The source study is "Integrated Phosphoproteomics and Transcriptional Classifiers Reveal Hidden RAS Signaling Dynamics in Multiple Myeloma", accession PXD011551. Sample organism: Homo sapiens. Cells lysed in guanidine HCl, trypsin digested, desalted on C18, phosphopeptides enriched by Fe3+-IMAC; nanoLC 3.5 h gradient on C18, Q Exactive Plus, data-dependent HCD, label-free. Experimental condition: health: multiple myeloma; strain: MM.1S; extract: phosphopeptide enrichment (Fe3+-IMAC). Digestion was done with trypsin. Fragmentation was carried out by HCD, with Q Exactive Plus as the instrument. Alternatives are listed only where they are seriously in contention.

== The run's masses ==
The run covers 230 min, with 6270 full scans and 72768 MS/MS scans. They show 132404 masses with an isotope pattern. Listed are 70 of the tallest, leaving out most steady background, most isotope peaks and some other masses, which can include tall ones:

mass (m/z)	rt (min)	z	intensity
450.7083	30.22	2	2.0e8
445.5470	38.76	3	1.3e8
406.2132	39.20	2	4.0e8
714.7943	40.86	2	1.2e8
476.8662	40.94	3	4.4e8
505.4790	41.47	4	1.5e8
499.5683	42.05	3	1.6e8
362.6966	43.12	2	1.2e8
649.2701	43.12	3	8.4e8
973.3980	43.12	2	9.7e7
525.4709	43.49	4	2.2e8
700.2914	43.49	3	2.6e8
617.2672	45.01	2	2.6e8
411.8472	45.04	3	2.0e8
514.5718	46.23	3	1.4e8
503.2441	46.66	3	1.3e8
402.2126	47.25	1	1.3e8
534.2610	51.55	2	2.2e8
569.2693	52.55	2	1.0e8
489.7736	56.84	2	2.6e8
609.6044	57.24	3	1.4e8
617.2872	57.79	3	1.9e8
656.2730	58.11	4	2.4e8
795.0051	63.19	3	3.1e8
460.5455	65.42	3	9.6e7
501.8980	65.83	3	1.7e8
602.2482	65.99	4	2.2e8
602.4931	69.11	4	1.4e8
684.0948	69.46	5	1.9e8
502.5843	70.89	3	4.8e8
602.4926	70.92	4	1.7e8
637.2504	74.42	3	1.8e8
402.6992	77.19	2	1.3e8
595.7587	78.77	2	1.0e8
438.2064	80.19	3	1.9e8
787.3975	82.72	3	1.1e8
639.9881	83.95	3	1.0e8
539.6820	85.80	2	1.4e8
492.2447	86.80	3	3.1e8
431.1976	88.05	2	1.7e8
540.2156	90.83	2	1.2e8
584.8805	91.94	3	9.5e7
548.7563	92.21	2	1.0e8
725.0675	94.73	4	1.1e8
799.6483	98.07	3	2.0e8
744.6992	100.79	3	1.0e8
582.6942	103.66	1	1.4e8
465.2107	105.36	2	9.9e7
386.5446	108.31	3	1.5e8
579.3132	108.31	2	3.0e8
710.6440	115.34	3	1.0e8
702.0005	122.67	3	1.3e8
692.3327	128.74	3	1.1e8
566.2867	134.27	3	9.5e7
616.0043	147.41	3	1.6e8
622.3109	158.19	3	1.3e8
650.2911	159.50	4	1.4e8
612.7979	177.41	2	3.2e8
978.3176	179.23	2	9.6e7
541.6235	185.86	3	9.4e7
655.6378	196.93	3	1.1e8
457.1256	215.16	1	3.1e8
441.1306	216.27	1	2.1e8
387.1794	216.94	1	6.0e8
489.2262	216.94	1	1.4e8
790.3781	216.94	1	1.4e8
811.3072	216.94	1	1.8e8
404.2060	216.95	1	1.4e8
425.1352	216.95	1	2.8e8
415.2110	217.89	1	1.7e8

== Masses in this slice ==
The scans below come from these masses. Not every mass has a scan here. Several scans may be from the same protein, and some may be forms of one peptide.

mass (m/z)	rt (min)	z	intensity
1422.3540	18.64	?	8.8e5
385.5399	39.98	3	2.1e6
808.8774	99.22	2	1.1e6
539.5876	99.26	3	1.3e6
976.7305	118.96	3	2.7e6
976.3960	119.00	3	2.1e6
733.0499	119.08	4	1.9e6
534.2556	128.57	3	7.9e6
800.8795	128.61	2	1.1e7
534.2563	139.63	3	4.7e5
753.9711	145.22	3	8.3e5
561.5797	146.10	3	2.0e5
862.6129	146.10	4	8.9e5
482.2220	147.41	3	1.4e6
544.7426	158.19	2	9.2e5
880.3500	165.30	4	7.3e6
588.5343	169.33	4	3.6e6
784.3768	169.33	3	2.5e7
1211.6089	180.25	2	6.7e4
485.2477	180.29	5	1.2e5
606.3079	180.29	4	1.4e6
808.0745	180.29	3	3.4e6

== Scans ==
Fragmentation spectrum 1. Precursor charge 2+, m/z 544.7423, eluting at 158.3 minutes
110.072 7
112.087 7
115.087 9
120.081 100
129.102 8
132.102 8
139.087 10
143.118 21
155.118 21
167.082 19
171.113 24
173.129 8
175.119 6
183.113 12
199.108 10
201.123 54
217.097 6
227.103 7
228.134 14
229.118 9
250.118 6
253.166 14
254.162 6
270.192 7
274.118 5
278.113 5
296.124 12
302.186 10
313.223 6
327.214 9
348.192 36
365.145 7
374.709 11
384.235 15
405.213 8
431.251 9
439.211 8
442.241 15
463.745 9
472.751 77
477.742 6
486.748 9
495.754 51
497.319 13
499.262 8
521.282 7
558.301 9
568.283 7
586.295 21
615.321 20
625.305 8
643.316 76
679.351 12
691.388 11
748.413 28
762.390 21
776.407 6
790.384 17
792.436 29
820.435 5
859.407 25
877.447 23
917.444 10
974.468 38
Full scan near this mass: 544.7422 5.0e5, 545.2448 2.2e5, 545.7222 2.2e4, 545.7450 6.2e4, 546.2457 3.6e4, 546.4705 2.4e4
Proposed peptide: IRGDGSGFS(ph)L
How sure: 99%
Assigned peaks:
  120.081 imm(F)
  643.316 b7
  201.123 y2-H3PO4
  495.754 prec-H3PO4++
  348.192 y3-H3PO4
  859.407 b9-H3PO4
  762.390 a8
  586.295 b6
  615.321 a7
  790.384 b8
  442.241 b4
  253.166 b2-NH3
  558.301 a6
  327.214 b3
  625.305 b7-H2O
  405.213 y4-H3PO4
  499.262 b5
  132.102 y1
  439.211 y9-H3PO4++
  112.087 imm(R-NH3)
  270.192 b2
  568.283 b6-H2O

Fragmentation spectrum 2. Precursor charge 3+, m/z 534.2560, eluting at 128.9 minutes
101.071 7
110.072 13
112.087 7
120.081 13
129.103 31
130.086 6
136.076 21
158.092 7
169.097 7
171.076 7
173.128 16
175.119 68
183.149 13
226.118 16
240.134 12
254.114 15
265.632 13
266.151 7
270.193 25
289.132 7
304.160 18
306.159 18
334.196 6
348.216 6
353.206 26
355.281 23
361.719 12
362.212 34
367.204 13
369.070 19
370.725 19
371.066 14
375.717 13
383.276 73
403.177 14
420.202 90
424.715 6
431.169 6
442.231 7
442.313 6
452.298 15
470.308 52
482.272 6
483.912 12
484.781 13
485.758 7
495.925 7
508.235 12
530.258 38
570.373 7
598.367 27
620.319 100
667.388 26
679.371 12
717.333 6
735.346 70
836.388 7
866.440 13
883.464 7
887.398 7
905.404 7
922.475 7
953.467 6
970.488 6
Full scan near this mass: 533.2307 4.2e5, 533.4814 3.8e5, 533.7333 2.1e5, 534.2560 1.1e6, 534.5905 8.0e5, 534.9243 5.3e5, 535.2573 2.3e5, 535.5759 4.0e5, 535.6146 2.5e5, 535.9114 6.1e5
Proposed peptide: RILSQS(ph)TDSLNMR
How sure: 98%
Assigned peaks:
  620.319 y5
  420.202 y3
  383.276 b3
  735.346 y6
  175.119 y1
  470.308 b4
  598.367 b5
  667.388 b6-H3PO4
  270.193 b2
  355.281 a3
  306.159 y2
  452.298 b4-H2O
  403.177 y3-NH3
  836.388 y7
  883.464 b8-H3PO4
  158.092 y1-NH3
  570.373 a5
  101.071 imm(Q)
  442.231 b8-H3PO4++
  289.132 y2-NH3
  112.087 imm(R-NH3)
  442.313 a4
  717.333 y6-H2O
  334.196 b6-H3PO4++
  970.488 b9-H3PO4

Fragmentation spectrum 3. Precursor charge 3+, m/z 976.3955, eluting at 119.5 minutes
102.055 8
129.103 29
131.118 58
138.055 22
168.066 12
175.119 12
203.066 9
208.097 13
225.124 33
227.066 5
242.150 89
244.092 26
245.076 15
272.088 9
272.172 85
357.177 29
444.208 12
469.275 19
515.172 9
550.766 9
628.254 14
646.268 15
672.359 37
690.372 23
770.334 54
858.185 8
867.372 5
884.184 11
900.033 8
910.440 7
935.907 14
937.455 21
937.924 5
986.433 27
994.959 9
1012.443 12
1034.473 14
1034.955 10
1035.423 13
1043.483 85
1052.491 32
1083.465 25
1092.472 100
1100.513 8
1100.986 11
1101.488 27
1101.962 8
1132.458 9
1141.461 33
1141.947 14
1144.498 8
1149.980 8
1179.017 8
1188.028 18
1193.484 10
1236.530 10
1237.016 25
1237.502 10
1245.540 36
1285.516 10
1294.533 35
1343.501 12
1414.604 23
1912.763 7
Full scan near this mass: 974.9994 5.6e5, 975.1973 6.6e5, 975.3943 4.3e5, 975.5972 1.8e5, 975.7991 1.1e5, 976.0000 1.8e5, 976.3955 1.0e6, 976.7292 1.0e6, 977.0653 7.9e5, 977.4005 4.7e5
Proposed peptide: LQDSSDPDTGSEEEGSSRLS(ph)PPHS(ph)PR
How sure: 70%
Competing matches: LQDSSDPDTGSEEEGSS(ph)RLSPPHS(ph)PR (10%); LQDSSDPDTGSEEEGS(ph)SRLSPPHS(ph)PR (5%); LQDSSDPDTGS(ph)EEEGSSRLSPPHS(ph)PR (5%)
Assigned peaks under the best match:
  1092.472 y20-H3PO4++
  242.150 b2
  272.172 y2
  770.334 y6
  672.359 y6-H3PO4
  1294.533 y24-H3PO4++
  1141.461 y20++
  225.124 b2-NH3
  357.177 b3
  986.433 y18-H3PO4++
  244.092 internal QD
  1237.016 y23-H3PO4++
  646.268 b6
  935.907 y17-H3PO4++
  628.254 b6-H2O
  1035.423 y18++
  444.208 b4
  175.119 y1
  203.066 internal DS
  1132.458 y20-H2O++
  102.055 imm(E)
  1149.980 y21-H3PO4++

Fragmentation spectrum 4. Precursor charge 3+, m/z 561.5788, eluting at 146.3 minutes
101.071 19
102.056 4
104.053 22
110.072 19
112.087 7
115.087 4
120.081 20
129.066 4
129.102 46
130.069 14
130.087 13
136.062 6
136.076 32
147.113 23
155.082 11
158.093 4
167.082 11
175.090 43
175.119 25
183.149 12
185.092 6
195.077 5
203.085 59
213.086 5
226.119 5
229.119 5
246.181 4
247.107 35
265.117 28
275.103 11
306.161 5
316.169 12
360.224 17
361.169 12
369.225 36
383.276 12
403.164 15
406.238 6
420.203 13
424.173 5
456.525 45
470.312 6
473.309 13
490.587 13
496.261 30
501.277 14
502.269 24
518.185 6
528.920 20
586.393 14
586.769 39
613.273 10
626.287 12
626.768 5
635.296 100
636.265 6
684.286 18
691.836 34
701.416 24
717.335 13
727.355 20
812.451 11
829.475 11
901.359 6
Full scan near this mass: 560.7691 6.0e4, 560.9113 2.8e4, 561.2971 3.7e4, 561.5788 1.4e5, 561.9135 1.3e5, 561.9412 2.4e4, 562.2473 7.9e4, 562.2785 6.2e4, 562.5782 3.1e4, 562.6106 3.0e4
Proposed peptide: RILSQS(ph)TDS(ph)LNMR at M+2
How sure: 40%
Competing matches: RILSQST(ph)DS(ph)LNMR at M+2 (30%); RILSQS(ph)T(ph)DSLNMR at M+2 (5%)
Assigned peaks under the best match:
  175.119 y1
  104.053 imm(M)
  101.071 imm(Q)
  420.203 y3
  717.335 y6-H3PO4
  383.276 b3
  112.087 imm(R-NH3)
  470.312 b4
  306.161 y2
  158.093 y1-NH3

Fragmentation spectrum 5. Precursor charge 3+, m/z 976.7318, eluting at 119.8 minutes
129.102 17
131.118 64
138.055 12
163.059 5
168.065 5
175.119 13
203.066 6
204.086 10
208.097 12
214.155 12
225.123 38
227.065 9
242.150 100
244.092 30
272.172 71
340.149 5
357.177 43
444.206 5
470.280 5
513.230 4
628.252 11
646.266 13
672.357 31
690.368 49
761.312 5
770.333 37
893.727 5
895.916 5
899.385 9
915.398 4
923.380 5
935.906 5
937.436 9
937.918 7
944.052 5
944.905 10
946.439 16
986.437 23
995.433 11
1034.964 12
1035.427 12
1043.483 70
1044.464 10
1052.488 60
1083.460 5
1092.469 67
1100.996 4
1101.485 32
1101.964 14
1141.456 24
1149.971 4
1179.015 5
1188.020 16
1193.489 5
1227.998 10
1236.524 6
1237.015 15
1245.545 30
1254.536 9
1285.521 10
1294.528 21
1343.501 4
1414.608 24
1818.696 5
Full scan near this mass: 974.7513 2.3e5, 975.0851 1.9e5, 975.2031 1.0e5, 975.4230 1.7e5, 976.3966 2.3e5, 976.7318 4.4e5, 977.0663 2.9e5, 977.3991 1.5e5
Proposed peptide: LQDSSDPDTGSEEEGSSRLS(ph)PPHS(ph)PR at M+1
How sure: 55%
Competing matches: LQDSSDPDTGSEEEGSS(ph)RLSPPHS(ph)PR at M+1 (10%); LQDSSDPDT(ph)GSEEEGSSRLSPPHS(ph)PR at M+1 (5%); LQDSSDPDTGSEEEGS(ph)SRLSPPHS(ph)PR at M+1 (5%)
Assigned peaks under the best match:
  242.150 b2
  272.172 y2
  1092.469 y20-H3PO4++
  357.177 b3
  225.123 b2-NH3
  770.333 y6
  672.357 y6-H3PO4
  244.092 internal QD
  1141.456 y20++
  986.437 y18-H3PO4++
  1294.528 y24-H3PO4++
  1237.015 y23-H3PO4++
  646.266 b6
  175.119 y1
  1035.427 y18++
  214.155 a2
  628.252 b6-H2O
  203.066 internal DS
  340.149 b3-NH3
  444.206 b4
  935.906 y17-H3PO4++
  1193.489 y22-H3PO4++
  513.230 b5-H2O

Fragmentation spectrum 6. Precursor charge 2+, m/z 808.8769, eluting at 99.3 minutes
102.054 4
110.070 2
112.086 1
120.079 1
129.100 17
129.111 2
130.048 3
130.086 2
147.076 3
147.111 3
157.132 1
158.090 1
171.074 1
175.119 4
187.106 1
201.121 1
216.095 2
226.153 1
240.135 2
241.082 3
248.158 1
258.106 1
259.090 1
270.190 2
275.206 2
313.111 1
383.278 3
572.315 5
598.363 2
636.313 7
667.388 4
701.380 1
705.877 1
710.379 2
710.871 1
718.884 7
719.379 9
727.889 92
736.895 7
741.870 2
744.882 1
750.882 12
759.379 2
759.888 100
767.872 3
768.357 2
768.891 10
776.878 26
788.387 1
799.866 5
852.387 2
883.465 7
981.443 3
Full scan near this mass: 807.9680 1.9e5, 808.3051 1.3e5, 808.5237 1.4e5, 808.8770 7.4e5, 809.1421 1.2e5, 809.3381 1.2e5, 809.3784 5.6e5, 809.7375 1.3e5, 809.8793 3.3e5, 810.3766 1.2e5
Compared with scan 2, this peptide measures about 15.99 Da heavier. The peaks in common include that scan's b2, b3, b5 and y1. Shifted by that mass: that scan's y5 to 636.313, y7 to 852.387.
Proposed peptide: RILSQS(ph)TDSLNM(ox)R
How sure: 95%
Assigned peaks:
  759.888 prec-H3PO4++
  776.878 prec-CH4SO++
  636.313 y5
  883.465 b8-H3PO4
  572.315 y5-CH4SO
  799.866 prec-H2O++
  667.388 b6-H3PO4
  175.119 y1
  981.443 b8
  383.278 b3
  598.363 b5
  129.111 a1
  270.190 b2
  852.387 y7
  112.086 imm(R-NH3)
  788.387 y7-CH4SO
  158.090 y1-NH3

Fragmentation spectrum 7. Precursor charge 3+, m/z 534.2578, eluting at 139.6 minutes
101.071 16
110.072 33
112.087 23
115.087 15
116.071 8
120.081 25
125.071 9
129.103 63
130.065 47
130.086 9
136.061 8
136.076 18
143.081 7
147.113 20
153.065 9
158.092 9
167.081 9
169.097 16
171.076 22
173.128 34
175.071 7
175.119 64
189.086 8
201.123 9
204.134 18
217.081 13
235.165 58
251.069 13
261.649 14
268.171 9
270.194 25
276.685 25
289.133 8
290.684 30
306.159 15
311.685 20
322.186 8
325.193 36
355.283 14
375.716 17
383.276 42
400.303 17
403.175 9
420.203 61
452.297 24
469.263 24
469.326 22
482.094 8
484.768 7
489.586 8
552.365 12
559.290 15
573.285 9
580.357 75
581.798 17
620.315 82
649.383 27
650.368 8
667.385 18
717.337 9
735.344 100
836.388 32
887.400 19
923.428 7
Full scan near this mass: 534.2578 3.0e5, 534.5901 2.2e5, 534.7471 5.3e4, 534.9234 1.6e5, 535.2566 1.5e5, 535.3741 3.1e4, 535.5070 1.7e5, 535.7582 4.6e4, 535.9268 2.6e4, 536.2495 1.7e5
The same precursor as scan 2, but 11 min later. A modification may sit on another residue here, which would move the fragments between the two sites. Recurring here: that scan's b2, b3, y1, y2, y3, y5, y6 and y7.
Proposed peptide: RILS(ph)QSTDSLNMR
How sure: 99%
Assigned peaks:
  735.344 y6
  620.315 y5
  580.357 b5-H3PO4
  175.119 y1
  420.203 y3
  383.276 b3
  173.128 internal SL-CO
  836.388 y7
  290.684 b5-H3PO4++
  270.194 b2
  452.297 b4-H3PO4
  112.087 imm(R-NH3)
  171.076 internal ST-H2O
  667.385 b6-H3PO4
  101.071 imm(Q)
  306.159 y2
  355.283 a3
  217.081 internal TD
  717.337 y6-H2O
  201.123 internal SL
  158.092 y1-NH3
  403.175 y3-NH3
  189.086 internal ST
  289.133 y2-NH3
  923.428 y8

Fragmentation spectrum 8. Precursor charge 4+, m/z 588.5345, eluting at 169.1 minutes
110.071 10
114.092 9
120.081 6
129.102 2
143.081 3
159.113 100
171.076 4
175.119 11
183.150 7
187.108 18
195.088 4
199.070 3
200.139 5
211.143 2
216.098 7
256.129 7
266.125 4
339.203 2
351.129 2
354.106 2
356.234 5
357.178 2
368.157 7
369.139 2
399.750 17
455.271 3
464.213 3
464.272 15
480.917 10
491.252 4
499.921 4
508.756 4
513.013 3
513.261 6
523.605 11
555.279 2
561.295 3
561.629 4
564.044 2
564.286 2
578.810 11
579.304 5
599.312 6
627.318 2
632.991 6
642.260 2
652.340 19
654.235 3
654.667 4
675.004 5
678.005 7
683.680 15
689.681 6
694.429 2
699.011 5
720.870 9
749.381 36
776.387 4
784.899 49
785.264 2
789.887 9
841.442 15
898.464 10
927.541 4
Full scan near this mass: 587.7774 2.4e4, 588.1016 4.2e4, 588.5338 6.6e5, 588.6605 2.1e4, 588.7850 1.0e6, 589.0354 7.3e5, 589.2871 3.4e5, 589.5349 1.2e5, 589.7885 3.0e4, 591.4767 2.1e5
Proposed peptide: SVS(ph)TTNIAGHFNDESPLGLRR
How sure: 90%
Assigned peaks:
  159.113 a2
  784.899 y14++
  749.381 y13++
  652.340 y11++
  187.108 b2
  399.750 y7++
  464.272 y8++
  841.442 y15++
  175.119 y1
  523.605 y14+++
  578.810 y10++
  898.464 y16++
  110.071 imm(H)
  480.917 y12+++
  720.870 y12++
  183.150 internal PL-CO
  256.129 b3-H3PO4
  216.098 internal TN
  599.312 y16+++
  632.991 y17+++
  120.081 imm(F)
  356.234 y6++
  499.921 y13+++
  561.629 y15+++ iso1
  266.125 internal AGH
  776.387 y14-NH3++
  195.088 internal GH
  927.541 y8
  561.295 y15+++
  455.271 y8-H2O++
  694.429 y6-NH3
  354.106 b3
  357.178 b4-H3PO4
  564.044 prec-H3PO4++++
  211.143 internal PL

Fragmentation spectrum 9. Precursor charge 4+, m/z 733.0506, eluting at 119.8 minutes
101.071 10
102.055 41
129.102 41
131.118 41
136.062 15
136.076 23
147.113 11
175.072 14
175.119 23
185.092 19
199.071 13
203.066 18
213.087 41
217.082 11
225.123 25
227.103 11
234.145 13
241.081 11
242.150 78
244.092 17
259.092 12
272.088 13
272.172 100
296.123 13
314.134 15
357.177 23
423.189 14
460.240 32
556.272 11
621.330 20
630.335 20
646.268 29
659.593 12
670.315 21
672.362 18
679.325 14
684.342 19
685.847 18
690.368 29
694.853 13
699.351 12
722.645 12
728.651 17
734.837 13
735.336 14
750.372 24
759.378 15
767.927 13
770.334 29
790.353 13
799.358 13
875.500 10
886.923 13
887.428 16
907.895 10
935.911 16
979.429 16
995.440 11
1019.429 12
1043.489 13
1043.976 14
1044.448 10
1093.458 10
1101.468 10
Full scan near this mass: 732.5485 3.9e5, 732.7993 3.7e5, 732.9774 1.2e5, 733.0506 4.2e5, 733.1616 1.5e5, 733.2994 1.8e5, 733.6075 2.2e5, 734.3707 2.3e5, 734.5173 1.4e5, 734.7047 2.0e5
Proposed peptide: LQDSSDPDTGSEEEGSSRLS(ph)PPHS(ph)PR at M+2
How sure: 25%
Competing matches: LQDSSDPDTGS(ph)EEEGSSRLSPPHS(ph)PR at M+2 (15%); LQDSSDPDTGSEEEGS(ph)SRLSPPHS(ph)PR at M+2 (15%); LQDSSDPDTGSEEEGSS(ph)RLSPPHS(ph)PR at M+2 (10%)
Assigned peaks under the best match:
  272.172 y2
  242.150 b2
  102.055 imm(E)
  770.334 y6
  646.268 b6
  225.123 b2-NH3
  175.119 y1
  357.177 b3
  670.315 y12-H3PO4++
  672.362 y6-H3PO4
  935.911 y17-H3PO4++
  314.134 internal PDT
  735.336 y13-H3PO4++ iso1
  799.358 y14-H3PO4++
  296.123 internal PDT-H2O
  734.837 y13-H3PO4++
  101.071 imm(Q)

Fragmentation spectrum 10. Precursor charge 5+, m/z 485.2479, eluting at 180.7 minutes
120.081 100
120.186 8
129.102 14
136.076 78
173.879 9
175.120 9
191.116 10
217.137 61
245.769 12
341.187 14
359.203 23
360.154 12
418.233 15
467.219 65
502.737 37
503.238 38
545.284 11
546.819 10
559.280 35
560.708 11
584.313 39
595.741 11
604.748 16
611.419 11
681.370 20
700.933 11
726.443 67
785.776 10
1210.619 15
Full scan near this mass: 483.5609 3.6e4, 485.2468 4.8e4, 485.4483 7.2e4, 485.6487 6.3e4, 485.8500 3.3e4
Proposed peptide: RRS(ph)LPAGDALYLSFNPPQPSR
How sure: 90%
Assigned peaks:
  120.081 imm(F)
  136.076 imm(Y)
  467.219 b8++
  584.313 y5
  503.238 b9++ iso1
  502.737 b9++
  559.280 b10++
  359.203 y3
  681.370 y6
  418.233 b8-H3PO4++
  341.187 y6++
  175.120 y1

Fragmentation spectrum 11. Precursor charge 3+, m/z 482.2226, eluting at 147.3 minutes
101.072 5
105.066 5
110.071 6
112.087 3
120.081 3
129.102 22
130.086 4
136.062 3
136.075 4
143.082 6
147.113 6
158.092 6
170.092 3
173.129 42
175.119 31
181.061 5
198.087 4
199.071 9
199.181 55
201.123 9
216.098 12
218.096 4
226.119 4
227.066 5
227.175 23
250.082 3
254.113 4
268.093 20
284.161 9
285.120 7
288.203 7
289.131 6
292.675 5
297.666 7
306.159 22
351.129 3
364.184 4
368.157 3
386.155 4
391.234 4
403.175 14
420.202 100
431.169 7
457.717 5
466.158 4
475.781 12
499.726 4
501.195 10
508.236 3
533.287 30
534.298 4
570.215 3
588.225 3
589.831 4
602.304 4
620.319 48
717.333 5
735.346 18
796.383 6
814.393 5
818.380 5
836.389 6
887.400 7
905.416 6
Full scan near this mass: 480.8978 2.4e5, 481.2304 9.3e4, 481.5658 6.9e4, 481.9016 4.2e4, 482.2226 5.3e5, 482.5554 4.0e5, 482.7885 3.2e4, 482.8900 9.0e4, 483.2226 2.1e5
Compared with scan 2, the neutral mass is about 156.10 Da lighter. The peaks in common include that scan's y1, y2, y3, y5, y6 and y7. Shifted by that mass: that scan's b3 to 227.175 (b2 here).
Proposed peptide: ILSQS(ph)TDSLNMR
How sure: 60%
Competing matches: ILS(ph)QSTDSLNMR (35%)
Assigned peaks under the best match:
  420.202 y3
  199.181 a2
  620.319 y5
  173.129 internal LS-CO
  175.119 y1
  533.287 y4
  227.175 b2
  306.159 y2
  735.346 y6
  403.175 y3-NH3
  216.098 internal SQ
  201.123 internal LS
  289.131 y2-NH3
  158.092 y1-NH3
  905.416 y8-H3PO4
  836.389 y7
  717.333 y6-H2O
  101.072 imm(Q)
  814.393 b8-H3PO4
  818.380 y7-H2O
  602.304 y5-H2O
  198.087 internal SQ-H2O
  112.087 imm(R-NH3)

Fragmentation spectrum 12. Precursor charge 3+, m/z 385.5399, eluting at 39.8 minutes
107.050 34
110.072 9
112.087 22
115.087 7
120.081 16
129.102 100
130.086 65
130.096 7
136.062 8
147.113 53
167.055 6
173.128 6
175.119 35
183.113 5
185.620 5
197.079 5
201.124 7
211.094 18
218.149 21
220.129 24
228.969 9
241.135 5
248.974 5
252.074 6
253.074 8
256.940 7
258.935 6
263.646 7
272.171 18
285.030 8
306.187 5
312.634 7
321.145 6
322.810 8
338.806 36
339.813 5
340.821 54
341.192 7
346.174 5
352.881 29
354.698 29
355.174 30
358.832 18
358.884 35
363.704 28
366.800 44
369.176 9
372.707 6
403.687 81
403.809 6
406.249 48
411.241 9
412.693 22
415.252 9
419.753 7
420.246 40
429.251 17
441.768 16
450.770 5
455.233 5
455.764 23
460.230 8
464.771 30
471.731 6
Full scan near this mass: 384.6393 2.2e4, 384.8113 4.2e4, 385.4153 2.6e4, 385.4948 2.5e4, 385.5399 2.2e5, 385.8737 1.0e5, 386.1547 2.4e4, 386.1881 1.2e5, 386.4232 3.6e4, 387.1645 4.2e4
Proposed peptide: RGRS(ph)SLSLAK
How sure: 85%
Competing matches: RGRSS(ph)LSLAK (15%)
Assigned peaks under the best match:
  129.102 y1-H2O
  403.687 b7-H2O++
  130.086 y1-NH3
  147.113 y1
  420.246 b8-H3PO4++
  352.881 prec-H3PO4+++
  363.704 b7-H3PO4++
  220.129 b4-H3PO4++
  455.764 b9-H3PO4++
  412.693 b7++
  112.087 imm(R-NH3)
  218.149 y2
  369.176 b6++
  460.230 b8-H2O++
  263.646 b5-H3PO4++
  201.124 y2-NH3
  312.634 b5++
  450.770 y9-H3PO4++
  185.620 b3++

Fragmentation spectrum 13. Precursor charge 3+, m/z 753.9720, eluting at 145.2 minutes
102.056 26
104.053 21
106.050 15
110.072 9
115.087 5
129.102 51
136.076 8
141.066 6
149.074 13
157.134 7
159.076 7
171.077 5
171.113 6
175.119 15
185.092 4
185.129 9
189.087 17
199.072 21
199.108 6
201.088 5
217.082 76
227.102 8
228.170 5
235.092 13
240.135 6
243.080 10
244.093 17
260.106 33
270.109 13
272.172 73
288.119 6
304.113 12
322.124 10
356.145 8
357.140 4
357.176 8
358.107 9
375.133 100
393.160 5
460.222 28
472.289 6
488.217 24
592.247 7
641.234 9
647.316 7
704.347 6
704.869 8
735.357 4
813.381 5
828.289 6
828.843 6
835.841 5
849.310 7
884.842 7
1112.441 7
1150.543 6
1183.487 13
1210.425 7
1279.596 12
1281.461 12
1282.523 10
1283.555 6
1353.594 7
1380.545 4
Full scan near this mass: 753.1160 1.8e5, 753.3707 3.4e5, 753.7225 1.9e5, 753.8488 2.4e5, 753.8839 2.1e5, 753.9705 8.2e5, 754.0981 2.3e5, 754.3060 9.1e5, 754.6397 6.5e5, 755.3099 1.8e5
Proposed peptide: MQDIPEETES(ph)RDGEAVASES
How sure: 55%
Competing matches: MQDIPEET(ph)ESRDGEAVASES (35%)
Assigned peaks under the best match:
  375.133 b3
  217.082 y2-H2O
  260.106 b2
  460.222 a4
  102.056 imm(E)
  488.217 b4
  104.053 imm(M)
  106.050 y1
  270.109 internal ASE-H2O
  235.092 y2
  304.113 y3-H2O
  243.080 b2-NH3
  322.124 y3
  358.107 b3-NH3
  356.145 internal PEE
  357.176 internal QDI
  884.842 b15++
  288.119 internal ASE
  393.160 y4

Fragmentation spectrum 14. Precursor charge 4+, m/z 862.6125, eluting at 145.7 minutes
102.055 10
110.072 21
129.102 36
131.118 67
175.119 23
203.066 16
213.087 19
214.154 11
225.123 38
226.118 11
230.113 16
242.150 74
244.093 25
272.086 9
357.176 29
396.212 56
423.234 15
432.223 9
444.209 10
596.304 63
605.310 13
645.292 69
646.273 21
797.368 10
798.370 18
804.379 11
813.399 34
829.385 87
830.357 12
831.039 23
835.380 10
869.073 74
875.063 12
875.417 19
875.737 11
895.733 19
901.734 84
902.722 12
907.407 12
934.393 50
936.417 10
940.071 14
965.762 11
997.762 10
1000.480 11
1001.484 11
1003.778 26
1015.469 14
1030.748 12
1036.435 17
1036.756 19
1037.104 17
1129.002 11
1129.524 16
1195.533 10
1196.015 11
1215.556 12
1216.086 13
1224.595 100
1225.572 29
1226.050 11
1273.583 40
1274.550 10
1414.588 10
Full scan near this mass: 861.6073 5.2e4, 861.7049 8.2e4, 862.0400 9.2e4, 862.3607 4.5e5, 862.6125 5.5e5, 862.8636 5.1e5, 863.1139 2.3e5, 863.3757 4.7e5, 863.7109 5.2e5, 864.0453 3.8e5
Proposed peptide: LQDSSDPDTGSEEEGSSRLS(ph)PPHS(ph)PRDFTR at M+1
How sure: 30%
Competing matches: LQDSSDPDTGS(ph)EEEGSSRLSPPHS(ph)PRDFTR at M+1 (25%); LQDSSDPDTGSEEEGS(ph)SRLSPPHS(ph)PRDFTR at M+1 (15%); LQDSSDPDTGSEEEGSS(ph)RLSPPHS(ph)PRDFTR at M+1 (10%)
Assigned peaks under the best match:
  242.150 b2
  645.292 y10++
  596.304 y10-H3PO4++
  396.212 y6++
  934.393 y24+++
  225.123 b2-NH3
  357.176 b3
  175.119 y1
  110.072 imm(H)
  646.273 b6
  423.234 y3
  1030.748 y27+++
  214.154 a2
  1196.015 b23-H3PO4++
  102.055 imm(E)
  1195.533 y21-H3PO4++
  444.209 b4

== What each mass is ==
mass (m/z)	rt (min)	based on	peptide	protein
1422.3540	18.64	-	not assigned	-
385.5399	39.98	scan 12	RGRS(ph)SLSLAK (site uncertain)	ARHGEF2
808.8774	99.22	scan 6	RILSQS(ph)TDSLNM(ox)R	ARHGEF2
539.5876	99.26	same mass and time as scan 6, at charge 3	RILSQS(ph)TDSLNM(ox)R	ARHGEF2
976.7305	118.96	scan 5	LQDSSDPDTGSEEEGSSRLS(ph)PPHS(ph)PR at M+1 (uncertain)	ARHGEF2, if the peptide is right
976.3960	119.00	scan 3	LQDSSDPDTGSEEEGSSRLS(ph)PPHS(ph)PR (site uncertain)	ARHGEF2
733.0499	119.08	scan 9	LQDSSDPDTGSEEEGSSRLS(ph)PPHS(ph)PR at M+2 (only a guess)	ARHGEF2, if the peptide is right
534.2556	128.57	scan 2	RILSQS(ph)TDSLNMR	ARHGEF2
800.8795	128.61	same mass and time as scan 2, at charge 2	RILSQS(ph)TDSLNMR	ARHGEF2
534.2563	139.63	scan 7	RILS(ph)QSTDSLNMR	ARHGEF2
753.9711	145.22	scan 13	MQDIPEETES(ph)RDGEAVASES (site uncertain)	ARHGEF2
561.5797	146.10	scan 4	RILSQS(ph)TDS(ph)LNMR at M+2 (only a guess)	ARHGEF2, if the peptide is right
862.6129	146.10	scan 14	LQDSSDPDTGSEEEGSSRLS(ph)PPHS(ph)PRDFTR at M+1 (site uncertain)	ARHGEF2
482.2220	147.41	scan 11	ILSQS(ph)TDSLNMR (site uncertain)	ARHGEF2
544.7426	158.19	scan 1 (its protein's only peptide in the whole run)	IRGDGSGFS(ph)L	PARD6A (rests on one peptide)
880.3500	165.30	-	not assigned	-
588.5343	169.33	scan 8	SVS(ph)TTNIAGHFNDESPLGLRR	ARHGEF2
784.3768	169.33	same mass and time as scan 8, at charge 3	SVS(ph)TTNIAGHFNDESPLGLRR	ARHGEF2
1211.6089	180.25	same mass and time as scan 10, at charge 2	RRS(ph)LPAGDALYLSFNPPQPSR	ARHGEF2
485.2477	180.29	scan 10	RRS(ph)LPAGDALYLSFNPPQPSR	ARHGEF2
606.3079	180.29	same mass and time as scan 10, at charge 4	RRS(ph)LPAGDALYLSFNPPQPSR	ARHGEF2
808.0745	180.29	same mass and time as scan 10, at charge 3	RRS(ph)LPAGDALYLSFNPPQPSR	ARHGEF2

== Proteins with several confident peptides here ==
- Scans 2, 3, 6, 7, 8, 10, 11, 12, 13 and 14: 8 peptides of Rho guanine nucleotide exchange factor 2 (ARHGEF2, Q92974). These scans cover residues 139-181, 884-904 and 937-986 of its 986 residues. Scans 4, 5 and 9 may belong here too.